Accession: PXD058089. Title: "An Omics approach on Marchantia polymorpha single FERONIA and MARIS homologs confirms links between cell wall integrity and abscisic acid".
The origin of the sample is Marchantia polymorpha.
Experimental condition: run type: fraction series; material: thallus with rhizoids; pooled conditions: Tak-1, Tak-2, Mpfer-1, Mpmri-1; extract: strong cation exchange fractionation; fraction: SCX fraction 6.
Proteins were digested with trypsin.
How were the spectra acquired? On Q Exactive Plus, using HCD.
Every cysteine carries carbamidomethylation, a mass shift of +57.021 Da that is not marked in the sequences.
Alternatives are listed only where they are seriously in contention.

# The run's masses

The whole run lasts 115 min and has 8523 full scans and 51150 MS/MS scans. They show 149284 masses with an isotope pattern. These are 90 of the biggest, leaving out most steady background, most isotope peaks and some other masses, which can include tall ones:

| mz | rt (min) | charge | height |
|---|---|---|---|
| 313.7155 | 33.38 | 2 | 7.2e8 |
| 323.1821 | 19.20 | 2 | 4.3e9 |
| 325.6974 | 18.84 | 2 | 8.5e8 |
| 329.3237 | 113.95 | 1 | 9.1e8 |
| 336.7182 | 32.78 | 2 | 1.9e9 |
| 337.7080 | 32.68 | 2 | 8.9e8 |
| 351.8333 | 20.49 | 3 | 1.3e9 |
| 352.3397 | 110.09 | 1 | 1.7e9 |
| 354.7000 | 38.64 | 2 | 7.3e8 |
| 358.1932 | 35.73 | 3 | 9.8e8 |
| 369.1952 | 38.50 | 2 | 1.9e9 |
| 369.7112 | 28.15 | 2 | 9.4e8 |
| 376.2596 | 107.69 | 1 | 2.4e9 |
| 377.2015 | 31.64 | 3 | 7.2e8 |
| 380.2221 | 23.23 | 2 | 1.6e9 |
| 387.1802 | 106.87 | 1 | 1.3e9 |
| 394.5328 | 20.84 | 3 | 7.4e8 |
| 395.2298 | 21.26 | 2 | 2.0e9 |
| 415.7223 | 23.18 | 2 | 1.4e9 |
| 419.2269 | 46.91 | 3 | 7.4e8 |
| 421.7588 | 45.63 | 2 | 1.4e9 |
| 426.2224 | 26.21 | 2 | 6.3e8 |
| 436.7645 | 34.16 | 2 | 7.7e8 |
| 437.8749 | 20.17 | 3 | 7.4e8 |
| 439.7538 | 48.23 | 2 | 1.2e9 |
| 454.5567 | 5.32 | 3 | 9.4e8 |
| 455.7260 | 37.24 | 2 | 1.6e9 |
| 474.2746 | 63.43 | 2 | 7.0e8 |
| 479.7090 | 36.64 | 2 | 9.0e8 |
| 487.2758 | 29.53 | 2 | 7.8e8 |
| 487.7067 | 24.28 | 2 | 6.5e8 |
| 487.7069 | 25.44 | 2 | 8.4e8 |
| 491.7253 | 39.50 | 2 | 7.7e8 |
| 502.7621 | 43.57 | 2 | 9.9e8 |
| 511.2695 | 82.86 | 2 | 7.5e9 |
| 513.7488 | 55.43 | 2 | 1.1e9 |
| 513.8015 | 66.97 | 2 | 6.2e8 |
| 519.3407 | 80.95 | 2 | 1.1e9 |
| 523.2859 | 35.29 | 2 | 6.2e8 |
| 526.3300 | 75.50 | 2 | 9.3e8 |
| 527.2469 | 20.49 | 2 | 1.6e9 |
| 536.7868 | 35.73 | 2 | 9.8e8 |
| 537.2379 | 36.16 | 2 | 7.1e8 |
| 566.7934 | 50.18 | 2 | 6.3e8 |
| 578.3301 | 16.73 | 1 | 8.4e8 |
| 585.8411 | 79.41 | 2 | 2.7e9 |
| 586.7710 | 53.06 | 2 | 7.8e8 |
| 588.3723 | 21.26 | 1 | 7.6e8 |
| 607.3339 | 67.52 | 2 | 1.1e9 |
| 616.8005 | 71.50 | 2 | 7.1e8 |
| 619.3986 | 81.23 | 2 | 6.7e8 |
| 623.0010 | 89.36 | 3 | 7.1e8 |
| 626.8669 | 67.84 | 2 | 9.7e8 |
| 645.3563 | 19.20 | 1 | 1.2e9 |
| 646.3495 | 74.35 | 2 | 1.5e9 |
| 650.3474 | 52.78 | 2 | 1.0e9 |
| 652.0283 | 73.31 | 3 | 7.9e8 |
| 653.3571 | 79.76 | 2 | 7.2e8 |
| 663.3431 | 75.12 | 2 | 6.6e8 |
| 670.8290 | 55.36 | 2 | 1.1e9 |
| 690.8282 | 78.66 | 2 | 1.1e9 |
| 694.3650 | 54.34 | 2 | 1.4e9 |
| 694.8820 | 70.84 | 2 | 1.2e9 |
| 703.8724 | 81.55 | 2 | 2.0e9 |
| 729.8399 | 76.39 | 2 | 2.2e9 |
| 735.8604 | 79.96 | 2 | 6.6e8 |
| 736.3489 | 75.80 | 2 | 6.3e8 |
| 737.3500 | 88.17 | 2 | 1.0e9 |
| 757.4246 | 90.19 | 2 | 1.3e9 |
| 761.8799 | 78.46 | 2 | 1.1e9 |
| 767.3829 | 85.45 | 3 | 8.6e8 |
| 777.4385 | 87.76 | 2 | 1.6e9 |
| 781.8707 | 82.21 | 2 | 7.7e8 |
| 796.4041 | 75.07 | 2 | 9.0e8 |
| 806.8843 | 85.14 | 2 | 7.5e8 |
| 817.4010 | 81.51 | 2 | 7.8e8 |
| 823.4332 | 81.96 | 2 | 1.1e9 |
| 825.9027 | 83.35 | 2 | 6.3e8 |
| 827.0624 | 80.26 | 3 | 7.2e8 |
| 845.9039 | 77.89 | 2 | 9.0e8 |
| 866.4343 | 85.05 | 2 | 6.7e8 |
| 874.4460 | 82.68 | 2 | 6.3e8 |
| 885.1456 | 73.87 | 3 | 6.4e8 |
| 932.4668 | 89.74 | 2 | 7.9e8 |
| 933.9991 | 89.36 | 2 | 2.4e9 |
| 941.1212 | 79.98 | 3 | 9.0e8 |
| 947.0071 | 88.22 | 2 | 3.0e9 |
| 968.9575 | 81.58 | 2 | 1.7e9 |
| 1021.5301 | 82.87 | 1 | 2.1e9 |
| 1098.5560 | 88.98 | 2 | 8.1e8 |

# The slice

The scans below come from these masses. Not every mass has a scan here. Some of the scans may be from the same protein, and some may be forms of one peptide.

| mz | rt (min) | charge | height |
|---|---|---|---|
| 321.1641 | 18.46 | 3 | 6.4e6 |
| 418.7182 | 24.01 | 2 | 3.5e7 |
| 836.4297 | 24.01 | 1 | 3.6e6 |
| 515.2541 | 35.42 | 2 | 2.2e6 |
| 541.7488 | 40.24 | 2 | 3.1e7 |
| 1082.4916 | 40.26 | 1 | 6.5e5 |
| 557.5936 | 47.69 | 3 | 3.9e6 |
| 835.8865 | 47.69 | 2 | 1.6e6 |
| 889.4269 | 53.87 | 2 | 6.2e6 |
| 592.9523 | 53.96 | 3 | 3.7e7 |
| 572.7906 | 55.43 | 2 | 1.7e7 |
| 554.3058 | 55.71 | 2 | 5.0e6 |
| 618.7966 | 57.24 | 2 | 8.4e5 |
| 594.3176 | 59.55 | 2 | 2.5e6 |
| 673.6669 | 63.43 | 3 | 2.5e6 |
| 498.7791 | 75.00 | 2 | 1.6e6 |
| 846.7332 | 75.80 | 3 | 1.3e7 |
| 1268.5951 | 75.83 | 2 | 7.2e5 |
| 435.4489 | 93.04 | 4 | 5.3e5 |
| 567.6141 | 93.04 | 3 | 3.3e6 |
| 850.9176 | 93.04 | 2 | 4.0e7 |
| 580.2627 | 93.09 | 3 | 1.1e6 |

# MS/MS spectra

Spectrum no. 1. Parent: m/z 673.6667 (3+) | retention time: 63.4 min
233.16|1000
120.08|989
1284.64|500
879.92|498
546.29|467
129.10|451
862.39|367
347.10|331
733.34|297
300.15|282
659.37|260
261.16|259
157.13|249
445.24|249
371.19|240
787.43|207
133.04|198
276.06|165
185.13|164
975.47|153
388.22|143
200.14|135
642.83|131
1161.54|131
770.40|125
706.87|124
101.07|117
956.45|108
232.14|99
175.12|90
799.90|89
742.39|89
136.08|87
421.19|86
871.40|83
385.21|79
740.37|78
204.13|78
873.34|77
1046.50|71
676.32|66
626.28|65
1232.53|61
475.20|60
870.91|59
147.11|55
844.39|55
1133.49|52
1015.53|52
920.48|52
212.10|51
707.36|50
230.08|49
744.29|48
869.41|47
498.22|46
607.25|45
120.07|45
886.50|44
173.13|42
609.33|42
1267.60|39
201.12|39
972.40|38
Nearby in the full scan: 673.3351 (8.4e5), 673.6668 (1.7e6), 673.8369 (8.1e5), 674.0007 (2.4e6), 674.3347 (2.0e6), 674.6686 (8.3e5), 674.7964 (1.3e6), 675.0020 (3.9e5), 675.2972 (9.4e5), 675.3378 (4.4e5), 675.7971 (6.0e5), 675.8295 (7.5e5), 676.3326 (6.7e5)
Shortlist:
  FLCDAKPGDEVQITGPSGK	0.99
Fragment ions:
233.16|1000 [a2]
120.08|989 [imm F]
1284.64|500 [y13]
879.92|498 [y17^2]
546.29|467 [y6]
129.10|451 [y1-18]
862.39|367 [unknown]
347.10|331 [internal CDA]
733.34|297 [unknown]
300.15|282 [unknown]
659.37|260 [y7]
261.16|259 [b2]
157.13|249 [unknown]
445.24|249 [y5]
371.19|240 [y4-17]
787.43|207 [y8]
133.04|198 [imm C(cam)]
276.06|165 [internal CD]
185.13|164 [unknown]
975.47|153 [unknown]
388.22|143 [y4]
200.14|135 [internal AK]
642.83|131 [y13^2]
1161.54|131 [unknown]
770.40|125 [y8-17]
706.87|124 [y14^2]
101.07|117 [imm Q]
956.45|108 [unknown]
232.14|99 [unknown]
175.12|90 [unknown]
799.90|89 [y16^2]
742.39|89 [y15^2]
136.08|87 [unknown]
421.19|86 [b3]
871.40|83 [unknown]
385.21|79 [y8-18^2]
740.37|78 [unknown]
204.13|78 [y2]
873.34|77 [unknown]
1046.50|71 [unknown]
676.32|66 [unknown]
626.28|65 [internal PGDEVQ]
1232.53|61 [unknown]
475.20|60 [internal CDAK]
870.91|59 [y17-18^2]
147.11|55 [y1]
844.39|55 [unknown]
1133.49|52 [b10]
1015.53|52 [unknown]
920.48|52 [unknown]
212.10|51 [unknown]
707.36|50 [unknown]
230.08|49 [unknown]
744.29|48 [unknown]
869.41|47 [unknown]
498.22|46 [internal PGDEV]
607.25|45 [b5]
120.07|45 [unknown]
886.50|44 [y9]
173.13|42 [unknown]
609.33|42 [unknown]
1267.60|39 [y13-17]
201.12|39 [unknown]
972.40|38 [unknown]

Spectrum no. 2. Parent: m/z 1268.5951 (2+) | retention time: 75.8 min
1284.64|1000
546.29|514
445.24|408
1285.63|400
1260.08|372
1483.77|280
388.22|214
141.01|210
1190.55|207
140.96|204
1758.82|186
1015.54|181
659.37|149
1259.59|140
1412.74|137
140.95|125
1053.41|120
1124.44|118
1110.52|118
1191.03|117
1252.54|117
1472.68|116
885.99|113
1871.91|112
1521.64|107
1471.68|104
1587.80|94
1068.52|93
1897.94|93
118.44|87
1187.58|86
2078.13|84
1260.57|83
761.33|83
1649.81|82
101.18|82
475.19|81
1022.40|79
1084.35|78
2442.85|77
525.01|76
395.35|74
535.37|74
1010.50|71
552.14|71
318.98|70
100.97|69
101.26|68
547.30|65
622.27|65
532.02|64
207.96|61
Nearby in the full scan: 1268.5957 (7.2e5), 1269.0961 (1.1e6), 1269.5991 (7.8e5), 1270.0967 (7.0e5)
Relative to scan 1, the neutral mass is about 517.20 Da heavier. The peaks in common include scan 1's y4, y5, y6, y7 and y13. Shifted by that mass: scan 1's b5 to 1124.44 (b10 here).
Shortlist:
  GVCSNFLCDAKPGDEVQITGPSGK	0.99
Fragment ions:
1284.64|1000 [y13]
546.29|514 [y6]
445.24|408 [y5]
1285.63|400 [unknown]
1260.08|372 [precursor-17^2]
1483.77|280 [y15]
388.22|214 [y4]
141.01|210 [unknown]
1190.55|207 [y22^2]
140.96|204 [unknown]
1758.82|186 [y17]
1015.54|181 [y10]
659.37|149 [y7]
1259.59|140 [precursor-18^2]
1412.74|137 [y14]
140.95|125 [unknown]
1053.41|120 [b9]
1124.44|118 [b10]
1110.52|118 [y21^2]
1191.03|117 [unknown]
1252.54|117 [b11]
1472.68|116 [unknown]
885.99|113 [unknown]
1871.91|112 [y18]
1521.64|107 [b14]
1471.68|104 [unknown]
1587.80|94 [unknown]
1068.52|93 [unknown]
1897.94|93 [unknown]
118.44|87 [unknown]
1187.58|86 [y12]
2078.13|84 [unknown]
1260.57|83 [unknown]
761.33|83 [b14^2]
1649.81|82 [unknown]
101.18|82 [unknown]
475.19|81 [unknown]
1022.40|79 [unknown]
1084.35|78 [unknown]
2442.85|77 [unknown]
525.01|76 [unknown]
395.35|74 [unknown]
535.37|74 [unknown]
1010.50|71 [unknown]
552.14|71 [unknown]
318.98|70 [unknown]
100.97|69 [unknown]
101.26|68 [unknown]
547.30|65 [unknown]
622.27|65 [unknown]
532.02|64 [unknown]
207.96|61 [unknown]

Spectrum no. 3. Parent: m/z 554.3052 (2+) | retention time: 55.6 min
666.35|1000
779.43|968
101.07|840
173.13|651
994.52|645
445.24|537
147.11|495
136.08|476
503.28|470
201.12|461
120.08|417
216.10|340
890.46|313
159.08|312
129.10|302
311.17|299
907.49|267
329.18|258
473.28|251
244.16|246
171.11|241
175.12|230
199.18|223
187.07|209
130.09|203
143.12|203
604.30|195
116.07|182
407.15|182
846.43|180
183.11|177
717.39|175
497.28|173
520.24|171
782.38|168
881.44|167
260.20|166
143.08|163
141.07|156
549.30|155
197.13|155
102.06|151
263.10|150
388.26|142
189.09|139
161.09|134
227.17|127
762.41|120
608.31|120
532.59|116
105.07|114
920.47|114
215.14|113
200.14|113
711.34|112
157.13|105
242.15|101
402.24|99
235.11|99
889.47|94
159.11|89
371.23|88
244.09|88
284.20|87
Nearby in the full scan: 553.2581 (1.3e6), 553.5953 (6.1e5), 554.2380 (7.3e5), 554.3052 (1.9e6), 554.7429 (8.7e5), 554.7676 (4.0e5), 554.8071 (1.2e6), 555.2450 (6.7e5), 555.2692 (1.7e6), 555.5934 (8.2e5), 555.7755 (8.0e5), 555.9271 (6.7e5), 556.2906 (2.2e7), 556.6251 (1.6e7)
Shortlist:
  LSQLYDQIK	0.99
Fragment ions:
666.35|1000 [y5]
779.43|968 [y6]
101.07|840 [imm Q]
173.13|651 [a2]
994.52|645 [y8]
445.24|537 [y7-18^2]
147.11|495 [y1]
136.08|476 [imm Y]
503.28|470 [y4]
201.12|461 [b2]
120.08|417 [unknown]
216.10|340 [internal SQ]
890.46|313 [y7-17]
159.08|312 [unknown]
129.10|302 [y1-18]
311.17|299 [b3-18]
907.49|267 [y7]
329.18|258 [b3]
473.28|251 [unknown]
244.16|246 [unknown]
171.11|241 [unknown]
175.12|230 [unknown]
199.18|223 [unknown]
187.07|209 [unknown]
130.09|203 [y1-17]
143.12|203 [unknown]
604.30|195 [unknown]
116.07|182 [unknown]
407.15|182 [internal YDQ]
846.43|180 [unknown]
183.11|177 [b2-18]
717.39|175 [unknown]
497.28|173 [unknown]
520.24|171 [internal QLYD]
782.38|168 [unknown]
881.44|167 [unknown]
260.20|166 [y2]
143.08|163 [unknown]
141.07|156 [unknown]
549.30|155 [unknown]
197.13|155 [unknown]
102.06|151 [unknown]
263.10|150 [unknown]
388.26|142 [y3]
189.09|139 [unknown]
161.09|134 [unknown]
227.17|127 [unknown]
762.41|120 [y6-17]
608.31|120 [unknown]
532.59|116 [unknown]
105.07|114 [unknown]
920.47|114 [unknown]
215.14|113 [unknown]
200.14|113 [unknown]
711.34|112 [unknown]
157.13|105 [unknown]
242.15|101 [internal QL]
402.24|99 [unknown]
235.11|99 [unknown]
889.47|94 [y7-18]
159.11|89 [unknown]
371.23|88 [y3-17]
244.09|88 [internal DQ]
284.20|87 [unknown]

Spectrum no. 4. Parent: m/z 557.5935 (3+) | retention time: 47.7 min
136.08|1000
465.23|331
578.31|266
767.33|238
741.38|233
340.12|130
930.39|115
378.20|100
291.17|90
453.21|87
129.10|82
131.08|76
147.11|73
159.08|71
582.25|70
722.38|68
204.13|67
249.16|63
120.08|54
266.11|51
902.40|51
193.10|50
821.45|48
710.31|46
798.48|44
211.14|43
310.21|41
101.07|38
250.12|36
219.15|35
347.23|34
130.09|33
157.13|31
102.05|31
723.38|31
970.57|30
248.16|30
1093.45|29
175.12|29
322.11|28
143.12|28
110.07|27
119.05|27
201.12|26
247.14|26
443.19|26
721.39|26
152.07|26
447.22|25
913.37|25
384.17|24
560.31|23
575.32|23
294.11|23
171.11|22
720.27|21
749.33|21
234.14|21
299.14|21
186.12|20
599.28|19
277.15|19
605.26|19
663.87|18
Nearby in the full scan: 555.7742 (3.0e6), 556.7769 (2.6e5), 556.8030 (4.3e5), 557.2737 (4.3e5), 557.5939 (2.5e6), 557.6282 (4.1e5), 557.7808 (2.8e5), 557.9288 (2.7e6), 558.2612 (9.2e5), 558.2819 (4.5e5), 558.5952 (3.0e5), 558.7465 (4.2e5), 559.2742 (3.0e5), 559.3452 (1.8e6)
Shortlist:
  DSHIEQGYYLSSSGK	0.99
Fragment ions:
136.08|1000 [imm Y]
465.23|331 [y5]
578.31|266 [y6]
767.33|238 [b7]
741.38|233 [y7]
340.12|130 [b3]
930.39|115 [b8]
378.20|100 [y4]
291.17|90 [y3]
453.21|87 [b4]
129.10|82 [y1-18]
131.08|76 [unknown]
147.11|73 [y1]
159.08|71 [unknown]
582.25|70 [b5]
722.38|68 [unknown]
204.13|67 [y2]
249.16|63 [internal YL-28]
120.08|54 [unknown]
266.11|51 [unknown]
902.40|51 [a8]
193.10|50 [unknown]
821.45|48 [unknown]
710.31|46 [b6]
798.48|44 [unknown]
211.14|43 [unknown]
310.21|41 [unknown]
101.07|38 [imm Q]
250.12|36 [unknown]
219.15|35 [unknown]
347.23|34 [unknown]
130.09|33 [y1-17]
157.13|31 [unknown]
102.05|31 [imm E]
723.38|31 [unknown]
970.57|30 [unknown]
248.16|30 [unknown]
1093.45|29 [b9]
175.12|29 [unknown]
322.11|28 [b3-18]
143.12|28 [unknown]
110.07|27 [imm H]
119.05|27 [unknown]
201.12|26 [internal LS]
247.14|26 [unknown]
443.19|26 [unknown]
721.39|26 [unknown]
152.07|26 [unknown]
447.22|25 [y5-18]
913.37|25 [b8-17]
384.17|24 [b7^2]
560.31|23 [y6-18]
575.32|23 [unknown]
294.11|23 [unknown]
171.11|22 [unknown]
720.27|21 [unknown]
749.33|21 [b7-18]
234.14|21 [unknown]
299.14|21 [unknown]
186.12|20 [y2-18]
599.28|19 [unknown]
277.15|19 [internal YL]
605.26|19 [unknown]
663.87|18 [unknown]

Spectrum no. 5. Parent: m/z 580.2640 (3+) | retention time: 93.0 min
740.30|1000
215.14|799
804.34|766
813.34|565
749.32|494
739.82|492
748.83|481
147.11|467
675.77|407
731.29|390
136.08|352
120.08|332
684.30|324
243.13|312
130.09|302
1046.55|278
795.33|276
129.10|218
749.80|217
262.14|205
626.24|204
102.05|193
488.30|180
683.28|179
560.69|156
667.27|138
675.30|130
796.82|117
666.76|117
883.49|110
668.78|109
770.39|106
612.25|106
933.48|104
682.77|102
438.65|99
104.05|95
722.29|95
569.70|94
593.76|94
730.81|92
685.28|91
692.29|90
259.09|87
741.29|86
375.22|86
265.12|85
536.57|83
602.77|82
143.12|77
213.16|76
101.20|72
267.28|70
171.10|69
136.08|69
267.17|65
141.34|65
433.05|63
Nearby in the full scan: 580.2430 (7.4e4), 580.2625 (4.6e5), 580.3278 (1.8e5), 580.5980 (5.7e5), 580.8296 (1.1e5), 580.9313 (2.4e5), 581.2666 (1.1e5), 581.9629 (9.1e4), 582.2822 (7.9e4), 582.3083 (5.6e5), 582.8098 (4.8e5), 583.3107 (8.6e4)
Shortlist:
  IEEYSSELFDLLDK, carrying a calcium ion in place of two protons (+37.947 Da) at an undetermined site	0.90
Fragment ions:
740.30|1000 [unknown]
215.14|799 [a2]
804.34|766 [y13-18^2]
813.34|565 [y13^2]
749.32|494 [unknown]
739.82|492 [y12-18^2]
748.83|481 [unknown]
147.11|467 [y1]
675.77|407 [unknown]
731.29|390 [unknown]
136.08|352 [imm Y]
120.08|332 [imm F]
684.30|324 [y11^2]
243.13|312 [b2]
130.09|302 [y1-17]
1046.55|278 [unknown]
795.33|276 [unknown]
129.10|218 [y1-18]
749.80|217 [unknown]
262.14|205 [y2]
626.24|204 [unknown]
102.05|193 [imm E]
488.30|180 [y4]
683.28|179 [unknown]
560.69|156 [unknown]
667.27|138 [unknown]
675.30|130 [y11-18^2]
796.82|117 [unknown]
666.76|117 [unknown]
883.49|110 [unknown]
668.78|109 [unknown]
770.39|106 [unknown]
612.25|106 [unknown]
933.48|104 [unknown]
682.77|102 [unknown]
438.65|99 [unknown]
104.05|95 [unknown]
722.29|95 [unknown]
569.70|94 [unknown]
593.76|94 [unknown]
730.81|92 [unknown]
685.28|91 [unknown]
692.29|90 [unknown]
259.09|87 [internal EE]
741.29|86 [unknown]
375.22|86 [y3]
265.12|85 [unknown]
536.57|83 [unknown]
602.77|82 [y10^2]
143.12|77 [unknown]
213.16|76 [unknown]
101.20|72 [unknown]
267.28|70 [unknown]
171.10|69 [unknown]
136.08|69 [unknown]
267.17|65 [unknown]
141.34|65 [unknown]
433.05|63 [unknown]

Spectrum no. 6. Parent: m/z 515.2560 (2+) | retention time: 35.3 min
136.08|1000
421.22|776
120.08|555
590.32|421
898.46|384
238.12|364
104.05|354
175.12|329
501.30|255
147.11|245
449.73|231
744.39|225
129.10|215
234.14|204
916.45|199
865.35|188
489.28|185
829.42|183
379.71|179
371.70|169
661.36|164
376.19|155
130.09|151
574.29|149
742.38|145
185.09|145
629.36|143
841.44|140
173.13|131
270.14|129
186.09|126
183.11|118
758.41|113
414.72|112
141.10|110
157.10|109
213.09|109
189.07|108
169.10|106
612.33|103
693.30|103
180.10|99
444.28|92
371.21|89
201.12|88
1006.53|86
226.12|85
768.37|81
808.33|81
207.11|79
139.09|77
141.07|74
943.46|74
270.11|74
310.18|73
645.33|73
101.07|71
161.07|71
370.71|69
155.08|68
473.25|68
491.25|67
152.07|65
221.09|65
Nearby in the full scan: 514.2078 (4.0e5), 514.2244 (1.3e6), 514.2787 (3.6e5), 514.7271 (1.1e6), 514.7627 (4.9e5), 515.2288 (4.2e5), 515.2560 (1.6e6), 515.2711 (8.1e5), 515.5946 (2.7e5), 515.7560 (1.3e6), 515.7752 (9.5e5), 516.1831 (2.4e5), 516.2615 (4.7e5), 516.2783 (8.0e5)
Shortlist:
  MGPDQGPLSK	0.99
Fragment ions:
136.08|1000 [unknown]
421.22|776 [y8^2]
120.08|555 [unknown]
590.32|421 [unknown]
898.46|384 [y9]
238.12|364 [unknown]
104.05|354 [imm M]
175.12|329 [unknown]
501.30|255 [y5]
147.11|245 [y1]
449.73|231 [y9^2]
744.39|225 [y7]
129.10|215 [y1-18]
234.14|204 [y2]
916.45|199 [unknown]
865.35|188 [unknown]
489.28|185 [unknown]
829.42|183 [unknown]
379.71|179 [unknown]
371.70|169 [unknown]
661.36|164 [unknown]
376.19|155 [unknown]
130.09|151 [y1-17]
574.29|149 [unknown]
742.38|145 [unknown]
185.09|145 [unknown]
629.36|143 [y6]
841.44|140 [y8]
173.13|131 [unknown]
270.14|129 [unknown]
186.09|126 [unknown]
183.11|118 [unknown]
758.41|113 [unknown]
414.72|112 [unknown]
141.10|110 [unknown]
157.10|109 [unknown]
213.09|109 [unknown]
189.07|108 [b2]
169.10|106 [unknown]
612.33|103 [y6-17]
693.30|103 [unknown]
180.10|99 [unknown]
444.28|92 [y4]
371.21|89 [unknown]
201.12|88 [unknown]
1006.53|86 [unknown]
226.12|85 [unknown]
768.37|81 [unknown]
808.33|81 [unknown]
207.11|79 [unknown]
139.09|77 [unknown]
141.07|74 [unknown]
943.46|74 [unknown]
270.11|74 [internal GPD]
310.18|73 [unknown]
645.33|73 [unknown]
101.07|71 [imm Q]
161.07|71 [a2]
370.71|69 [unknown]
155.08|68 [unknown]
473.25|68 [unknown]
491.25|67 [unknown]
152.07|65 [unknown]
221.09|65 [unknown]

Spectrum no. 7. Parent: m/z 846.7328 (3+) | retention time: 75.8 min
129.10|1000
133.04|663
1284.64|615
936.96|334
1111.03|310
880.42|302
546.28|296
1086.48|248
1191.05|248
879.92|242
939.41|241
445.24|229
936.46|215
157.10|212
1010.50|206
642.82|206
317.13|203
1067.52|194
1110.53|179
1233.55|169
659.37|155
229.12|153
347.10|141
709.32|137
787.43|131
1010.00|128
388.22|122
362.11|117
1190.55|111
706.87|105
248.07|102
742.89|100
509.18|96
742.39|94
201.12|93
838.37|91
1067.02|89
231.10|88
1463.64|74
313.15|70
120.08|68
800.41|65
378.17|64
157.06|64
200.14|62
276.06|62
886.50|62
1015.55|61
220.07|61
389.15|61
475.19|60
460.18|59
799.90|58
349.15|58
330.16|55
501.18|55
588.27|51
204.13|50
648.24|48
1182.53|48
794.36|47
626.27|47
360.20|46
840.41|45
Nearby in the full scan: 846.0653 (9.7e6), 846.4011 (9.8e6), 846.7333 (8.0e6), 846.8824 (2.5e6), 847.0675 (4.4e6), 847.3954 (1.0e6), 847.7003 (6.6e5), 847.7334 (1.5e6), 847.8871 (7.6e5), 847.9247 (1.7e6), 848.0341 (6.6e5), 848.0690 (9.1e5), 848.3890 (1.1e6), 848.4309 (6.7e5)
Shortlist:
  GVCSNFLCDAKPGDEVQITGPSGK via the M+2 peak	0.99
Fragment ions:
129.10|1000 [a2]
133.04|663 [imm C(cam)]
1284.64|615 [y13]
936.96|334 [y18^2 13C]
1111.03|310 [y21^2 13C]
880.42|302 [y17^2 13C]
546.28|296 [y6]
1086.48|248 [unknown]
1191.05|248 [y22^2 13C]
879.92|242 [y17^2]
939.41|241 [b17^2]
445.24|229 [y5]
936.46|215 [y18^2]
157.10|212 [b2]
1010.50|206 [y19^2 13C]
642.82|206 [y13^2]
317.13|203 [b3]
1067.52|194 [y20^2 13C]
1110.53|179 [y21^2]
1233.55|169 [unknown]
659.37|155 [y7]
229.12|153 [internal EV]
347.10|141 [internal CDA]
709.32|137 [unknown]
787.43|131 [y8]
1010.00|128 [y19^2]
388.22|122 [y4]
362.11|117 [internal CSN]
1190.55|111 [y22^2]
706.87|105 [y14^2]
248.07|102 [internal CS]
742.89|100 [y15^2 13C]
509.18|96 [internal CSNF]
742.39|94 [y15^2]
201.12|93 [internal EV-28]
838.37|91 [unknown]
1067.02|89 [y20^2]
231.10|88 [unknown]
1463.64|74 [unknown]
313.15|70 [unknown]
120.08|68 [imm F]
800.41|65 [y16^2 13C]
378.17|64 [unknown]
157.06|64 [unknown]
200.14|62 [internal AK]
276.06|62 [internal CD]
886.50|62 [y9]
1015.55|61 [y10]
220.07|61 [internal CS-28]
389.15|61 [internal LCD]
475.19|60 [internal CDAK]
460.18|59 [unknown]
799.90|58 [y16^2]
349.15|58 [internal SNF]
330.16|55 [unknown]
501.18|55 [b5-17]
588.27|51 [unknown]
204.13|50 [y2]
648.24|48 [b6-17]
1182.53|48 [unknown]
794.36|47 [unknown]
626.27|47 [internal PGDEVQ]
360.20|46 [unknown]
840.41|45 [unknown]

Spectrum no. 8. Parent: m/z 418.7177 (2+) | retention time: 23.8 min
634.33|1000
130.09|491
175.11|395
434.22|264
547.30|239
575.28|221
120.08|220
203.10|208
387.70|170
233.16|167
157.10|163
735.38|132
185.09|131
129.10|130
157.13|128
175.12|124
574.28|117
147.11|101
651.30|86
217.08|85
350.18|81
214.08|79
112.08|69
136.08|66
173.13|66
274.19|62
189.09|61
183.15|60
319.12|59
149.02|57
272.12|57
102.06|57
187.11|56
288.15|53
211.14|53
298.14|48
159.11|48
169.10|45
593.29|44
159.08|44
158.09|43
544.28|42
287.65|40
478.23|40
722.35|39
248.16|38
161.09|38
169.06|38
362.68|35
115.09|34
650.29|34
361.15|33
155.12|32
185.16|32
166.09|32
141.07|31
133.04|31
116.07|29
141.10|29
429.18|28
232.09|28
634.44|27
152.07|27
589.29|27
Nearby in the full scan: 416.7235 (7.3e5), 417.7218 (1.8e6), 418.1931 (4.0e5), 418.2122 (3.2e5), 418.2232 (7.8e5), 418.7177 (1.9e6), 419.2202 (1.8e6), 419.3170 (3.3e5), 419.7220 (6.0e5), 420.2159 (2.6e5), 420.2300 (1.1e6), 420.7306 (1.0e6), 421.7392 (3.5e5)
Shortlist:
  TTSLCVR	0.99
Fragment ions:
634.33|1000 [y5]
130.09|491 [unknown]
175.11|395 [a2]
434.22|264 [y3]
547.30|239 [y4]
575.28|221 [unknown]
120.08|220 [unknown]
203.10|208 [b2]
387.70|170 [unknown]
233.16|167 [unknown]
157.10|163 [unknown]
735.38|132 [y6]
185.09|131 [b2-18]
129.10|130 [unknown]
157.13|128 [unknown]
175.12|124 [y1]
574.28|117 [unknown]
147.11|101 [unknown]
651.30|86 [unknown]
217.08|85 [unknown]
350.18|81 [unknown]
214.08|79 [unknown]
112.08|69 [unknown]
136.08|66 [unknown]
173.13|66 [unknown]
274.19|62 [y2]
189.09|61 [internal TS]
183.15|60 [unknown]
319.12|59 [unknown]
149.02|57 [unknown]
272.12|57 [b3-18]
102.06|57 [unknown]
187.11|56 [unknown]
288.15|53 [unknown]
211.14|53 [unknown]
298.14|48 [unknown]
159.11|48 [unknown]
169.10|45 [unknown]
593.29|44 [unknown]
159.08|44 [unknown]
158.09|43 [y1-17]
544.28|42 [unknown]
287.65|40 [unknown]
478.23|40 [unknown]
722.35|39 [unknown]
248.16|38 [unknown]
161.09|38 [internal TS-28]
169.06|38 [unknown]
362.68|35 [unknown]
115.09|34 [unknown]
650.29|34 [unknown]
361.15|33 [internal SLC]
155.12|32 [unknown]
185.16|32 [unknown]
166.09|32 [unknown]
141.07|31 [unknown]
133.04|31 [imm C(cam)]
116.07|29 [unknown]
141.10|29 [unknown]
429.18|28 [unknown]
232.09|28 [unknown]
634.44|27 [unknown]
152.07|27 [unknown]
589.29|27 [unknown]

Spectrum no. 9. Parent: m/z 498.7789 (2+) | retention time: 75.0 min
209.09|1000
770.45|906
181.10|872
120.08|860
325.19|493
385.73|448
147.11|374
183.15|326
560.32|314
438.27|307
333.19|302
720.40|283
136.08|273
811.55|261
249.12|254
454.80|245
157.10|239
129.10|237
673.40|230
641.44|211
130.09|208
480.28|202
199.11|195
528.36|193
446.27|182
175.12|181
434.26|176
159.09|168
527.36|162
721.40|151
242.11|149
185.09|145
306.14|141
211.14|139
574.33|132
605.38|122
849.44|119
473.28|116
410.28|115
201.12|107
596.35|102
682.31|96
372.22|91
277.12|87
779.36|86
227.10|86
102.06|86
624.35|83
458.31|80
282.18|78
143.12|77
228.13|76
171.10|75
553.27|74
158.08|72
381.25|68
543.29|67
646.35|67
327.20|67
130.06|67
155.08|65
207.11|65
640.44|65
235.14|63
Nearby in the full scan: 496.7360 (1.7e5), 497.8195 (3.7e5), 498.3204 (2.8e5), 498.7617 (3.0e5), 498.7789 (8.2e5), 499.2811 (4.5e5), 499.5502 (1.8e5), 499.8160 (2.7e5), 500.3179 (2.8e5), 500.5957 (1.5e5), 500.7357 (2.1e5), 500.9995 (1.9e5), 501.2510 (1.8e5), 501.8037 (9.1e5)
Shortlist:
  EPPLNLWK	0.99
Fragment ions:
209.09|1000 [b2-18]
770.45|906 [y6]
181.10|872 [unknown]
120.08|860 [unknown]
325.19|493 [internal PLN]
385.73|448 [y6^2]
147.11|374 [y1]
183.15|326 [unknown]
560.32|314 [y4]
438.27|307 [internal PLNL]
333.19|302 [y2]
720.40|283 [unknown]
136.08|273 [unknown]
811.55|261 [unknown]
249.12|254 [unknown]
454.80|245 [unknown]
157.10|239 [unknown]
129.10|237 [y1-18]
673.40|230 [y5]
641.44|211 [unknown]
130.09|208 [y1-17]
480.28|202 [unknown]
199.11|195 [a2]
528.36|193 [unknown]
446.27|182 [y3]
175.12|181 [unknown]
434.26|176 [y7^2]
159.09|168 [imm W]
527.36|162 [unknown]
721.40|151 [internal PPLNLW]
242.11|149 [unknown]
185.09|145 [unknown]
306.14|141 [b3-18]
211.14|139 [unknown]
574.33|132 [unknown]
605.38|122 [unknown]
849.44|119 [unknown]
473.28|116 [unknown]
410.28|115 [unknown]
201.12|107 [unknown]
596.35|102 [unknown]
682.31|96 [unknown]
372.22|91 [unknown]
277.12|87 [unknown]
779.36|86 [unknown]
227.10|86 [b2]
102.06|86 [a1]
624.35|83 [internal PLNLW]
458.31|80 [unknown]
282.18|78 [unknown]
143.12|77 [unknown]
228.13|76 [unknown]
171.10|75 [unknown]
553.27|74 [unknown]
158.08|72 [unknown]
381.25|68 [unknown]
543.29|67 [y4-17]
646.35|67 [b6-18]
327.20|67 [unknown]
130.06|67 [unknown]
155.08|65 [unknown]
207.11|65 [unknown]
640.44|65 [unknown]
235.14|63 [unknown]

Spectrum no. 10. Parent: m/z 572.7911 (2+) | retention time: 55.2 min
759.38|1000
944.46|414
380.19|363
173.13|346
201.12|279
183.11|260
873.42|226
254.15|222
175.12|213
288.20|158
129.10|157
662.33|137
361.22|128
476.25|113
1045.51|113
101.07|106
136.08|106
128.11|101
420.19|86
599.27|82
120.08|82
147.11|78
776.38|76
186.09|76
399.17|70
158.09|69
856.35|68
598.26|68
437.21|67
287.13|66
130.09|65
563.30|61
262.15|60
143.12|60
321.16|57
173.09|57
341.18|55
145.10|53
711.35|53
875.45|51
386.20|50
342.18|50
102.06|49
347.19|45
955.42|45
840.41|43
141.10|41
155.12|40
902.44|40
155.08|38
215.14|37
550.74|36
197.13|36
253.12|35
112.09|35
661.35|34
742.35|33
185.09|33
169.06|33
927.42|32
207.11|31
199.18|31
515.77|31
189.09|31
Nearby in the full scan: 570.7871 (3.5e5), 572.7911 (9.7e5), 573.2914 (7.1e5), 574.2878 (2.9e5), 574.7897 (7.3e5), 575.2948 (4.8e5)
Shortlist:
  VTANPWDVSR	0.99
Fragment ions:
759.38|1000 [y6]
944.46|414 [y8]
380.19|363 [y6^2]
173.13|346 [a2]
201.12|279 [b2]
183.11|260 [b2-18]
873.42|226 [y7]
254.15|222 [b3-18]
175.12|213 [y1]
288.20|158 [unknown]
129.10|157 [unknown]
662.33|137 [y5]
361.22|128 [y3]
476.25|113 [y4]
1045.51|113 [y9]
101.07|106 [unknown]
136.08|106 [unknown]
128.11|101 [unknown]
420.19|86 [unknown]
599.27|82 [unknown]
120.08|82 [unknown]
147.11|78 [unknown]
776.38|76 [unknown]
186.09|76 [internal AN]
399.17|70 [unknown]
158.09|69 [y1-17]
856.35|68 [unknown]
598.26|68 [unknown]
437.21|67 [y7^2]
287.13|66 [internal TAN]
130.09|65 [unknown]
563.30|61 [unknown]
262.15|60 [y2]
143.12|60 [unknown]
321.16|57 [unknown]
173.09|57 [internal TA]
341.18|55 [unknown]
145.10|53 [internal TA-28]
711.35|53 [unknown]
875.45|51 [unknown]
386.20|50 [b4]
342.18|50 [unknown]
102.06|49 [unknown]
347.19|45 [unknown]
955.42|45 [unknown]
840.41|43 [unknown]
141.10|41 [unknown]
155.12|40 [unknown]
902.44|40 [unknown]
155.08|38 [internal TA-18]
215.14|37 [unknown]
550.74|36 [unknown]
197.13|36 [unknown]
253.12|35 [unknown]
112.09|35 [imm R-17]
661.35|34 [unknown]
742.35|33 [y6-17]
185.09|33 [unknown]
169.06|33 [unknown]
927.42|32 [unknown]
207.11|31 [unknown]
199.18|31 [unknown]
515.77|31 [unknown]
189.09|31 [unknown]

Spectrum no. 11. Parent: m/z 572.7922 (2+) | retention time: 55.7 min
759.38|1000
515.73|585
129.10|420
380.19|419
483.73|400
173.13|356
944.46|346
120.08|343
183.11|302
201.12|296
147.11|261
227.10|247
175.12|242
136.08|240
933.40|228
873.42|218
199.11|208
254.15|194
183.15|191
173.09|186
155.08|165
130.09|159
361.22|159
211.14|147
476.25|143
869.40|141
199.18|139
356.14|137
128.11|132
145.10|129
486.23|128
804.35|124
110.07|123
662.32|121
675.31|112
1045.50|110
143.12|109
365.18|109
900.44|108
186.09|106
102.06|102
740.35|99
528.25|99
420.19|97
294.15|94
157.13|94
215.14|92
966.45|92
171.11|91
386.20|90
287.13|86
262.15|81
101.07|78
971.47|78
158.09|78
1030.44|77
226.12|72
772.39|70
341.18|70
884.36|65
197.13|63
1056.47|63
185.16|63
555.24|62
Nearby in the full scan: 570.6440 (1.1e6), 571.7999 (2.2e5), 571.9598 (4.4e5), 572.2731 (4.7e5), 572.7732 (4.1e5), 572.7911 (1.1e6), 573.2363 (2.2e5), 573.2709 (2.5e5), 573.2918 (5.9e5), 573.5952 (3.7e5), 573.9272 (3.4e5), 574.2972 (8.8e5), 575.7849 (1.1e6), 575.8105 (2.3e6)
Same precursor as scan 10. Recurring here: scan 10's y3, y4, y5, y6, y6^2, y7, y8 and y9.
Shortlist:
  VTANPWDVSR	0.99
Fragment ions:
759.38|1000 [y6]
515.73|585 [unknown]
129.10|420 [unknown]
380.19|419 [y6^2]
483.73|400 [unknown]
173.13|356 [a2]
944.46|346 [y8]
120.08|343 [unknown]
183.11|302 [b2-18]
201.12|296 [b2]
147.11|261 [unknown]
227.10|247 [unknown]
175.12|242 [y1]
136.08|240 [unknown]
933.40|228 [unknown]
873.42|218 [y7]
199.11|208 [unknown]
254.15|194 [b3-18]
183.15|191 [unknown]
173.09|186 [unknown]
155.08|165 [unknown]
130.09|159 [unknown]
361.22|159 [y3]
211.14|147 [unknown]
476.25|143 [y4]
869.40|141 [unknown]
199.18|139 [unknown]
356.14|137 [unknown]
128.11|132 [unknown]
145.10|129 [unknown]
486.23|128 [unknown]
804.35|124 [unknown]
110.07|123 [unknown]
662.32|121 [y5]
675.31|112 [unknown]
1045.50|110 [y9]
143.12|109 [unknown]
365.18|109 [unknown]
900.44|108 [unknown]
186.09|106 [unknown]
102.06|102 [unknown]
740.35|99 [unknown]
528.25|99 [unknown]
420.19|97 [unknown]
294.15|94 [unknown]
157.13|94 [unknown]
215.14|92 [unknown]
966.45|92 [unknown]
171.11|91 [unknown]
386.20|90 [b4]
287.13|86 [internal TAN]
262.15|81 [y2]
101.07|78 [unknown]
971.47|78 [unknown]
158.09|78 [y1-17]
1030.44|77 [unknown]
226.12|72 [unknown]
772.39|70 [unknown]
341.18|70 [unknown]
884.36|65 [unknown]
197.13|63 [unknown]
1056.47|63 [unknown]
185.16|63 [unknown]
555.24|62 [unknown]

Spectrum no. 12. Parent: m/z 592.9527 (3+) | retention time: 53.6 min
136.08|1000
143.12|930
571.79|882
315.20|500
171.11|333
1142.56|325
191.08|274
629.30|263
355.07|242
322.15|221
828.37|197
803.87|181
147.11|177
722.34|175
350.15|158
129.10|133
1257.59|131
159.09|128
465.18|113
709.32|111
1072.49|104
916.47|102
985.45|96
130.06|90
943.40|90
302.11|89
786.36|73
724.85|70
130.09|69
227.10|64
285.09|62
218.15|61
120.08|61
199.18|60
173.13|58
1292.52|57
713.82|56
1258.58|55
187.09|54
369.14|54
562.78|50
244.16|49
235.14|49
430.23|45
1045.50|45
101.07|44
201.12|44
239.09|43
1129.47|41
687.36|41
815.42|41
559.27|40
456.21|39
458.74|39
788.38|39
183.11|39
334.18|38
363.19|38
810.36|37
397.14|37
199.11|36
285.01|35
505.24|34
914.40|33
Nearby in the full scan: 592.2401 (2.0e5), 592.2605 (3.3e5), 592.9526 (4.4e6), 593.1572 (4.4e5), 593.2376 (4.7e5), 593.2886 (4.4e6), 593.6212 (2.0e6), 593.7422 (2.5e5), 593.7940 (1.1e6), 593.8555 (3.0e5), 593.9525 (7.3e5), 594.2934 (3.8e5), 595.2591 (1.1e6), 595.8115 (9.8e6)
Shortlist:
  AVYWDPETQKEDPAK	0.99
Fragment ions:
136.08|1000 [imm Y]
143.12|930 [a2]
571.79|882 [y10^2]
315.20|500 [y3]
171.11|333 [b2]
1142.56|325 [y10]
191.08|274 [unknown]
629.30|263 [y11^2]
355.07|242 [unknown]
322.15|221 [internal YW-28]
828.37|197 [unknown]
803.87|181 [y13^2]
147.11|177 [y1]
722.34|175 [y12^2]
350.15|158 [internal YW]
129.10|133 [y1-18]
1257.59|131 [y11]
159.09|128 [imm W]
465.18|113 [internal YWD]
709.32|111 [unknown]
1072.49|104 [unknown]
916.47|102 [y8]
985.45|96 [unknown]
130.06|90 [unknown]
943.40|90 [unknown]
302.11|89 [internal WD]
786.36|73 [unknown]
724.85|70 [unknown]
130.09|69 [y1-17]
227.10|64 [internal PE]
285.09|62 [unknown]
218.15|61 [y2]
120.08|61 [unknown]
199.18|60 [unknown]
173.13|58 [unknown]
1292.52|57 [unknown]
713.82|56 [y12-17^2]
1258.58|55 [unknown]
187.09|54 [unknown]
369.14|54 [unknown]
562.78|50 [y10-18^2]
244.16|49 [unknown]
235.14|49 [unknown]
430.23|45 [y4]
1045.50|45 [y9]
101.07|44 [imm Q]
201.12|44 [y2-17]
239.09|43 [unknown]
1129.47|41 [unknown]
687.36|41 [y6]
815.42|41 [y7]
559.27|40 [y5]
456.21|39 [internal PETQ]
458.74|39 [y8^2]
788.38|39 [unknown]
183.11|39 [unknown]
334.18|38 [b3]
363.19|38 [unknown]
810.36|37 [unknown]
397.14|37 [unknown]
199.11|36 [internal PE-28]
285.01|35 [unknown]
505.24|34 [unknown]
914.40|33 [unknown]

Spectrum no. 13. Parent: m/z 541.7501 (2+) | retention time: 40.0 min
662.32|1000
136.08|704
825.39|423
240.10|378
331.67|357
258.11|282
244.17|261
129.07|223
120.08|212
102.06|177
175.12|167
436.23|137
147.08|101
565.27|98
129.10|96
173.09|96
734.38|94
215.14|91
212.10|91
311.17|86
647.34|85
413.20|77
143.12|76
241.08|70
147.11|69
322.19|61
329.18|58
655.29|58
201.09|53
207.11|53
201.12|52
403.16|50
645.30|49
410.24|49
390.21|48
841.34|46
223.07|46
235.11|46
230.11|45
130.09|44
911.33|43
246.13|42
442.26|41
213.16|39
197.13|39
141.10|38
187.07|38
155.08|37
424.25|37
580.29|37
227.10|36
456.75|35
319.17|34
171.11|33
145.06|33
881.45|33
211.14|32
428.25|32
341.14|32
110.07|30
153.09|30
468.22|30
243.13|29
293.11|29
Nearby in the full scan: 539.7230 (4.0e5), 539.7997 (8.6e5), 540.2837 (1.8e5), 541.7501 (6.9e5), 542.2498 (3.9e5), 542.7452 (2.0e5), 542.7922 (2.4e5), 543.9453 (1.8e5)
Shortlist:
  EQYPENFR	0.99
Fragment ions:
662.32|1000 [y5]
136.08|704 [imm Y]
825.39|423 [y6]
240.10|378 [b2-18]
331.67|357 [y5^2]
258.11|282 [b2]
244.17|261 [unknown]
129.07|223 [unknown]
120.08|212 [imm F]
102.06|177 [a1]
175.12|167 [y1]
436.23|137 [y3]
147.08|101 [unknown]
565.27|98 [y4]
129.10|96 [unknown]
173.09|96 [unknown]
734.38|94 [unknown]
215.14|91 [unknown]
212.10|91 [unknown]
311.17|86 [unknown]
647.34|85 [unknown]
413.20|77 [y6^2]
143.12|76 [unknown]
241.08|70 [b2-17]
147.11|69 [unknown]
322.19|61 [y2]
329.18|58 [unknown]
655.29|58 [unknown]
201.09|53 [unknown]
207.11|53 [unknown]
201.12|52 [unknown]
403.16|50 [b3-18]
645.30|49 [y5-17]
410.24|49 [unknown]
390.21|48 [unknown]
841.34|46 [unknown]
223.07|46 [unknown]
235.11|46 [unknown]
230.11|45 [a2]
130.09|44 [unknown]
911.33|43 [unknown]
246.13|42 [unknown]
442.26|41 [unknown]
213.16|39 [unknown]
197.13|39 [unknown]
141.10|38 [unknown]
187.07|38 [unknown]
155.08|37 [unknown]
424.25|37 [unknown]
580.29|37 [unknown]
227.10|36 [internal PE]
456.75|35 [unknown]
319.17|34 [unknown]
171.11|33 [unknown]
145.06|33 [unknown]
881.45|33 [unknown]
211.14|32 [unknown]
428.25|32 [unknown]
341.14|32 [internal PEN]
110.07|30 [unknown]
153.09|30 [unknown]
468.22|30 [unknown]
243.13|29 [unknown]
293.11|29 [unknown]

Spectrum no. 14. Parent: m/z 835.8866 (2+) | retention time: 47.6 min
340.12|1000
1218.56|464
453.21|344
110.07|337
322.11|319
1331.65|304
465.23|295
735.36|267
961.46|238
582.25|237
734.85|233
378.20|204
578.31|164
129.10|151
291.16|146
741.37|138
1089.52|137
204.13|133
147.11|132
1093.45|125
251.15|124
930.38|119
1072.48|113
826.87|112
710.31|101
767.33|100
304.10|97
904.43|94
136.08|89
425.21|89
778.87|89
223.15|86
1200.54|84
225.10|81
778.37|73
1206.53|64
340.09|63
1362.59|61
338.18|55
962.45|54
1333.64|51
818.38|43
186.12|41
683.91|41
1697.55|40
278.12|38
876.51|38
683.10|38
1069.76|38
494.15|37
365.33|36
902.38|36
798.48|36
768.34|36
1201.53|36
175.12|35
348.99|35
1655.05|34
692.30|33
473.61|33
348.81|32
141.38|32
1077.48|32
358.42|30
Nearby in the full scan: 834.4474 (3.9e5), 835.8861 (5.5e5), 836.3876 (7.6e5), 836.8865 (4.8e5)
The same neutral mass as scan 4, in a different charge state and at about the same time. Shared peaks include scan 4's b9, y1, y2, y3, y4, y5, y6 and y7.
Shortlist:
  DSHIEQGYYLSSSGK	0.99
Fragment ions:
340.12|1000 [b3]
1218.56|464 [y11]
453.21|344 [b4]
110.07|337 [imm H]
322.11|319 [b3-18]
1331.65|304 [y12]
465.23|295 [y5]
735.36|267 [y13^2 13C]
961.46|238 [y9]
582.25|237 [b5]
734.85|233 [y13^2]
378.20|204 [y4]
578.31|164 [y6]
129.10|151 [y1-18]
291.16|146 [y3]
741.37|138 [y7]
1089.52|137 [y10]
204.13|133 [y2]
147.11|132 [y1]
1093.45|125 [b9]
251.15|124 [internal HI]
930.38|119 [b8]
1072.48|113 [y10-17]
826.87|112 [precursor-18^2]
710.31|101 [b6]
767.33|100 [b7]
304.10|97 [unknown]
904.43|94 [y8]
136.08|89 [imm Y]
425.21|89 [a4]
778.87|89 [y14^2 13C]
223.15|86 [internal HI-28]
1200.54|84 [y11-18]
225.10|81 [internal SH]
778.37|73 [y14^2]
1206.53|64 [b10]
340.09|63 [unknown]
1362.59|61 [b12-18]
338.18|55 [internal SHI]
962.45|54 [unknown]
1333.64|51 [unknown]
818.38|43 [unknown]
186.12|41 [y2-18]
683.91|41 [unknown]
1697.55|40 [unknown]
278.12|38 [unknown]
876.51|38 [unknown]
683.10|38 [unknown]
1069.76|38 [unknown]
494.15|37 [unknown]
365.33|36 [unknown]
902.38|36 [unknown]
798.48|36 [unknown]
768.34|36 [unknown]
1201.53|36 [y11-17]
175.12|35 [unknown]
348.99|35 [unknown]
1655.05|34 [unknown]
692.30|33 [b6-18]
473.61|33 [unknown]
348.81|32 [unknown]
141.38|32 [unknown]
1077.48|32 [unknown]
358.42|30 [unknown]

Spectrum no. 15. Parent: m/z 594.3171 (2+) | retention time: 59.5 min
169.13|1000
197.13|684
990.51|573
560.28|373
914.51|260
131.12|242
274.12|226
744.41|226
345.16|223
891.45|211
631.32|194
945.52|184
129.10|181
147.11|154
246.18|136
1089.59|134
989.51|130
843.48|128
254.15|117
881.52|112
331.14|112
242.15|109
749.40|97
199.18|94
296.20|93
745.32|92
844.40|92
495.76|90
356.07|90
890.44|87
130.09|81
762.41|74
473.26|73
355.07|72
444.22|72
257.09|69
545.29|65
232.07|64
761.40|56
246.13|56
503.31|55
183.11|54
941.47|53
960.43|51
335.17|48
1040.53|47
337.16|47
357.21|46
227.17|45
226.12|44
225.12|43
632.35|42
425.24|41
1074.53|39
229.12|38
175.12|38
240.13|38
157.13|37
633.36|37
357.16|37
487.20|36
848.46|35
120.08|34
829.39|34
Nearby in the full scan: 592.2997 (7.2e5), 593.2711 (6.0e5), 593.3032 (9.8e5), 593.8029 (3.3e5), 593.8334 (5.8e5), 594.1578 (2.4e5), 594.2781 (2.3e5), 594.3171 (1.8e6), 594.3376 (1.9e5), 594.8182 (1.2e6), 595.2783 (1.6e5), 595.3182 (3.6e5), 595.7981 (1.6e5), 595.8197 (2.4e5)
Shortlist:
  ICAVIAPQMGK	0.99
Fragment ions:
169.13|1000 [unknown]
197.13|684 [unknown]
990.51|573 [unknown]
560.28|373 [y5]
914.51|260 [y9]
131.12|242 [unknown]
274.12|226 [b2]
744.41|226 [unknown]
345.16|223 [b3]
891.45|211 [unknown]
631.32|194 [y6]
945.52|184 [unknown]
129.10|181 [y1-18]
147.11|154 [y1]
246.18|136 [unknown]
1089.59|134 [unknown]
989.51|130 [unknown]
843.48|128 [y8]
254.15|117 [unknown]
881.52|112 [unknown]
331.14|112 [internal CAV]
242.15|109 [unknown]
749.40|97 [unknown]
199.18|94 [unknown]
296.20|93 [unknown]
745.32|92 [unknown]
844.40|92 [unknown]
495.76|90 [unknown]
356.07|90 [unknown]
890.44|87 [unknown]
130.09|81 [y1-17]
762.41|74 [unknown]
473.26|73 [unknown]
355.07|72 [unknown]
444.22|72 [b4]
257.09|69 [unknown]
545.29|65 [unknown]
232.07|64 [unknown]
761.40|56 [unknown]
246.13|56 [a2]
503.31|55 [unknown]
183.11|54 [unknown]
941.47|53 [unknown]
960.43|51 [unknown]
335.17|48 [y3]
1040.53|47 [unknown]
337.16|47 [unknown]
357.21|46 [unknown]
227.17|45 [unknown]
226.12|44 [unknown]
225.12|43 [unknown]
632.35|42 [unknown]
425.24|41 [unknown]
1074.53|39 [y10]
229.12|38 [unknown]
175.12|38 [unknown]
240.13|38 [unknown]
157.13|37 [unknown]
633.36|37 [unknown]
357.16|37 [internal PQM]
487.20|36 [unknown]
848.46|35 [unknown]
120.08|34 [unknown]
829.39|34 [unknown]

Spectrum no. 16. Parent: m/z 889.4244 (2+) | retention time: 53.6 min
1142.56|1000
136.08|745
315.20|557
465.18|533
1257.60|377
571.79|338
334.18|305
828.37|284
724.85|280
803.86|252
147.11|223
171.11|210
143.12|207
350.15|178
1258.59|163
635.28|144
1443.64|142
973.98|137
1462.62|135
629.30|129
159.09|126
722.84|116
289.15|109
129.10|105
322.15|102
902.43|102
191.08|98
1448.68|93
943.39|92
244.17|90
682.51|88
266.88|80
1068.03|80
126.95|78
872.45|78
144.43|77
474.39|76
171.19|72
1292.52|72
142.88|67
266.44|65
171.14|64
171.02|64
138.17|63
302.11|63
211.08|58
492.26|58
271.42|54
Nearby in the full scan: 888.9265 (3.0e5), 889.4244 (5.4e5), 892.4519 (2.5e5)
Shortlist:
  AVYWDPETQKEDPAK via the M+1 peak	0.85
Fragment ions:
1142.56|1000 [y10]
136.08|745 [imm Y]
315.20|557 [y3]
465.18|533 [internal YWD]
1257.60|377 [y11]
571.79|338 [y10^2]
334.18|305 [b3]
828.37|284 [unknown]
724.85|280 [unknown]
803.86|252 [y13^2]
147.11|223 [y1]
171.11|210 [b2]
143.12|207 [a2]
350.15|178 [internal YW]
1258.59|163 [unknown]
635.28|144 [b5]
1443.64|142 [unknown]
973.98|137 [unknown]
1462.62|135 [b12]
629.30|129 [y11^2]
159.09|126 [imm W]
722.84|116 [unknown]
289.15|109 [unknown]
129.10|105 [y1-18]
322.15|102 [internal YW-28]
902.43|102 [unknown]
191.08|98 [unknown]
1448.68|93 [unknown]
943.39|92 [unknown]
244.17|90 [unknown]
682.51|88 [unknown]
266.88|80 [unknown]
1068.03|80 [unknown]
126.95|78 [unknown]
872.45|78 [unknown]
144.43|77 [unknown]
474.39|76 [unknown]
171.19|72 [unknown]
1292.52|72 [unknown]
142.88|67 [unknown]
266.44|65 [unknown]
171.14|64 [unknown]
171.02|64 [unknown]
138.17|63 [unknown]
302.11|63 [internal WD]
211.08|58 [unknown]
492.26|58 [unknown]
271.42|54 [unknown]

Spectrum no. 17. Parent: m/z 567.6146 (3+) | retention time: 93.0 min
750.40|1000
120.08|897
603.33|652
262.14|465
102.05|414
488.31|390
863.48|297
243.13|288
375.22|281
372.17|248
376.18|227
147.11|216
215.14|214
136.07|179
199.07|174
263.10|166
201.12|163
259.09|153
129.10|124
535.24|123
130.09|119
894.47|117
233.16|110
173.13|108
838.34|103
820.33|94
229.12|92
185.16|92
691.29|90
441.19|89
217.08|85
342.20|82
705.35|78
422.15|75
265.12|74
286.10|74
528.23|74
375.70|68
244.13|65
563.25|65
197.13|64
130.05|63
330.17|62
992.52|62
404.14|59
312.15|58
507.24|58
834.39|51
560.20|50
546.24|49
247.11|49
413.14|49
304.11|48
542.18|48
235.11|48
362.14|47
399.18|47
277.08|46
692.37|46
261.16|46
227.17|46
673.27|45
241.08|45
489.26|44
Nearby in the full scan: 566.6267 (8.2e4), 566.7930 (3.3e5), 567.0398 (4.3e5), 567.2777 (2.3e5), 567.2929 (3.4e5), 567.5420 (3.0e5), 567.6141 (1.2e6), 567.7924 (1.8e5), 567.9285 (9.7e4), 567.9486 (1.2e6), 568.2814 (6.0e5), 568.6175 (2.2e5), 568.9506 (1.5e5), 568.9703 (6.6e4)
Compared with scan 5, this peptide measures about 37.95 Da lighter. Shared peaks include that scan's b2, y1, y2, y3 and y4.
Shortlist:
  IEEYSSELFDLLDK	0.99
Fragment ions:
750.40|1000 [y6]
120.08|897 [imm F]
603.33|652 [y5]
262.14|465 [y2]
102.05|414 [imm E]
488.31|390 [y4]
863.48|297 [y7]
243.13|288 [b2]
375.22|281 [y3]
372.17|248 [b3]
376.18|227 [internal LFD]
147.11|216 [y1]
215.14|214 [a2]
136.07|179 [imm Y]
199.07|174 [internal SE-18]
263.10|166 [internal FD]
201.12|163 [internal DL-28]
259.09|153 [internal EE]
129.10|124 [y1-18]
535.24|123 [unknown]
130.09|119 [y1-17]
894.47|117 [unknown]
233.16|110 [internal LF-28]
173.13|108 [unknown]
838.34|103 [b7]
820.33|94 [b7-18]
229.12|92 [internal DL]
185.16|92 [unknown]
691.29|90 [b6-18]
441.19|89 [unknown]
217.08|85 [internal SE]
342.20|82 [internal DLL]
705.35|78 [unknown]
422.15|75 [internal EEY]
265.12|74 [unknown]
286.10|74 [internal SSE-18]
528.23|74 [unknown]
375.70|68 [y6^2]
244.13|65 [y2-18]
563.25|65 [unknown]
197.13|64 [unknown]
130.05|63 [unknown]
330.17|62 [internal SEL]
992.52|62 [y8]
404.14|59 [internal EEY-18]
312.15|58 [internal SEL-18]
507.24|58 [unknown]
834.39|51 [unknown]
560.20|50 [unknown]
546.24|49 [unknown]
247.11|49 [unknown]
413.14|49 [unknown]
304.11|48 [internal SSE]
542.18|48 [unknown]
235.11|48 [internal FD-28]
362.14|47 [unknown]
399.18|47 [unknown]
277.08|46 [unknown]
692.37|46 [unknown]
261.16|46 [internal LF]
227.17|46 [internal LL]
673.27|45 [unknown]
241.08|45 [internal EE-18]
489.26|44 [unknown]

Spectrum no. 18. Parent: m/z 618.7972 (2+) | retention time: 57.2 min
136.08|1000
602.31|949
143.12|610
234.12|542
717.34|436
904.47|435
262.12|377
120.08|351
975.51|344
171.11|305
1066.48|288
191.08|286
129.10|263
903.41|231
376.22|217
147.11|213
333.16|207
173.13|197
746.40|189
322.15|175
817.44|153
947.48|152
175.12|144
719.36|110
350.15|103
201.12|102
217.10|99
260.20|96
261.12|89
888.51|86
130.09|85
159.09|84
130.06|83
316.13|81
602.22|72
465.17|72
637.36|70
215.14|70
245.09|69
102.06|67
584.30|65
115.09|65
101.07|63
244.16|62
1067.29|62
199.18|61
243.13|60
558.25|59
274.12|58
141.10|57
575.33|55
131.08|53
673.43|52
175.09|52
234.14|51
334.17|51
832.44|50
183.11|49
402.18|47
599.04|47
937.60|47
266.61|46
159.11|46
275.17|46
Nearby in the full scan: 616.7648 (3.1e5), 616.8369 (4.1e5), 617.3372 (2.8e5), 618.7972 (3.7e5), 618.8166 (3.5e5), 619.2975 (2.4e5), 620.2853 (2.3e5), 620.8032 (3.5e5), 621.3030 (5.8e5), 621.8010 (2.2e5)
Compared with scan 12, the neutral mass is about 540.26 Da lighter. Recurring here: scan 12's b2, b3 and y1. Shifted by that mass: that scan's y7 to 275.17 (y2 here), y8 to 376.22 (y3 here), y10 to 602.31 (y5 here), y11 to 717.34 (y6 here).
Shortlist:
  AVYWDPETQK	0.99
Fragment ions:
136.08|1000 [imm Y]
602.31|949 [y5]
143.12|610 [a2]
234.12|542 [unknown]
717.34|436 [y6]
904.47|435 [unknown]
262.12|377 [unknown]
120.08|351 [unknown]
975.51|344 [unknown]
171.11|305 [b2]
1066.48|288 [y8]
191.08|286 [unknown]
129.10|263 [y1-18]
903.41|231 [y7]
376.22|217 [y3]
147.11|213 [y1]
333.16|207 [unknown]
173.13|197 [unknown]
746.40|189 [unknown]
322.15|175 [internal YW-28]
817.44|153 [unknown]
947.48|152 [unknown]
175.12|144 [unknown]
719.36|110 [unknown]
350.15|103 [internal YW]
201.12|102 [unknown]
217.10|99 [unknown]
260.20|96 [unknown]
261.12|89 [unknown]
888.51|86 [unknown]
130.09|85 [y1-17]
159.09|84 [imm W]
130.06|83 [unknown]
316.13|81 [unknown]
602.22|72 [unknown]
465.17|72 [internal YWD]
637.36|70 [unknown]
215.14|70 [unknown]
245.09|69 [unknown]
102.06|67 [imm E]
584.30|65 [y5-18]
115.09|65 [unknown]
101.07|63 [imm Q]
244.16|62 [unknown]
1067.29|62 [unknown]
199.18|61 [unknown]
243.13|60 [unknown]
558.25|59 [unknown]
274.12|58 [unknown]
141.10|57 [unknown]
575.33|55 [unknown]
131.08|53 [unknown]
673.43|52 [unknown]
175.09|52 [unknown]
234.14|51 [unknown]
334.17|51 [b3]
832.44|50 [unknown]
183.11|49 [unknown]
402.18|47 [unknown]
599.04|47 [unknown]
937.60|47 [unknown]
266.61|46 [unknown]
159.11|46 [unknown]
275.17|46 [y2]

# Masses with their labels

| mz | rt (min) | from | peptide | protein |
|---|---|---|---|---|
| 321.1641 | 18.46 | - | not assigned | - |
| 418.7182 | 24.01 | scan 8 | TTSLCVR | Ferredoxin--NADP reductase, chloroplastic (A0AAF6BLY1) |
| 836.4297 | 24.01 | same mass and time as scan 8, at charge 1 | TTSLCVR | Ferredoxin--NADP reductase, chloroplastic (A0AAF6BLY1) |
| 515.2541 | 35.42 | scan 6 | MGPDQGPLSK | 4-hydroxy-tetrahydrodipicolinate reductase (A0AAF6AQE8) |
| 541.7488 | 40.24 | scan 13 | EQYPENFR | Ferredoxin--NADP reductase, chloroplastic (A0AAF6BLY1) |
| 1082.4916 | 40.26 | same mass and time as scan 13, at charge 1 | EQYPENFR | Ferredoxin--NADP reductase, chloroplastic (A0AAF6BLY1) |
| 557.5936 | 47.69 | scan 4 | DSHIEQGYYLSSSGK | GATA |
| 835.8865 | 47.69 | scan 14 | DSHIEQGYYLSSSGK | GATA |
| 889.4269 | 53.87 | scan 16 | AVYWDPETQKEDPAK via the M+1 peak | Ferredoxin--NADP reductase, chloroplastic (A0AAF6BLY1) |
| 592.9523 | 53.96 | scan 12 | AVYWDPETQKEDPAK | Ferredoxin--NADP reductase, chloroplastic (A0AAF6BLY1) |
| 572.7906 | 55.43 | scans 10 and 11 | VTANPWDVSR | GATA |
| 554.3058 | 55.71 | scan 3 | LSQLYDQIK | GATA |
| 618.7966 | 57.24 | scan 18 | AVYWDPETQK | Ferredoxin--NADP reductase, chloroplastic (A0AAF6BLY1) |
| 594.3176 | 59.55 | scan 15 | ICAVIAPQMGK | 4-hydroxy-tetrahydrodipicolinate reductase (A0AAF6AQE8) |
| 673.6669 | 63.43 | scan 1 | FLCDAKPGDEVQITGPSGK | Ferredoxin--NADP reductase, chloroplastic (A0AAF6BLY1) |
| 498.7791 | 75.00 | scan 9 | EPPLNLWK | Ferredoxin--NADP reductase, chloroplastic (A0AAF6BLY1) |
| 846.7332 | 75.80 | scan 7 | GVCSNFLCDAKPGDEVQITGPSGK via the M+2 peak | Ferredoxin--NADP reductase, chloroplastic (A0AAF6BLY1) |
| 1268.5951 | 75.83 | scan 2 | GVCSNFLCDAKPGDEVQITGPSGK | Ferredoxin--NADP reductase, chloroplastic (A0AAF6BLY1) |
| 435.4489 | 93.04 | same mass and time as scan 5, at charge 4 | IEEYSSELFDLLDK and a calcium ion in place of two protons (+37.947 Da), position not fixed by the fragments | Ferredoxin--NADP reductase, chloroplastic (A0AAF6BLY1) |
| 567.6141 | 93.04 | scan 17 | IEEYSSELFDLLDK | Ferredoxin--NADP reductase, chloroplastic (A0AAF6BLY1) |
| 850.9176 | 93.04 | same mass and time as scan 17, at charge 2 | IEEYSSELFDLLDK | Ferredoxin--NADP reductase, chloroplastic (A0AAF6BLY1) |
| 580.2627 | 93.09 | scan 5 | IEEYSSELFDLLDK with a calcium ion in place of two protons (+37.947 Da) (unlocalised) | Ferredoxin--NADP reductase, chloroplastic (A0AAF6BLY1) |

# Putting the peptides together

- Scans 1, 2, 5, 7, 8, 9, 12, 13, 16, 17 and 18: 8 peptides of Ferredoxin--NADP reductase, chloroplastic (Mp_6g00090, A0AAF6BLY1). These scans cover residues 93-100, 179-185, 187-201, 203-226, 295-302 and 325-338 of its 387 residues.
- Scans 3, 4, 10, 11 and 14: 3 peptides of Glutamyl-tRNA(Gln) amidotransferase subunit A, chloroplastic/mitochondrial (GATA, A0A176WIP2). These scans cover residues 192-201 and 942-965 of its 1174 residues.
- Scans 6 and 15: 2 peptides of 4-hydroxy-tetrahydrodipicolinate reductase (Mp_1g15270, A0AAF6AQE8). These scans cover residues 114-123 and 199-209 of its 360 residues.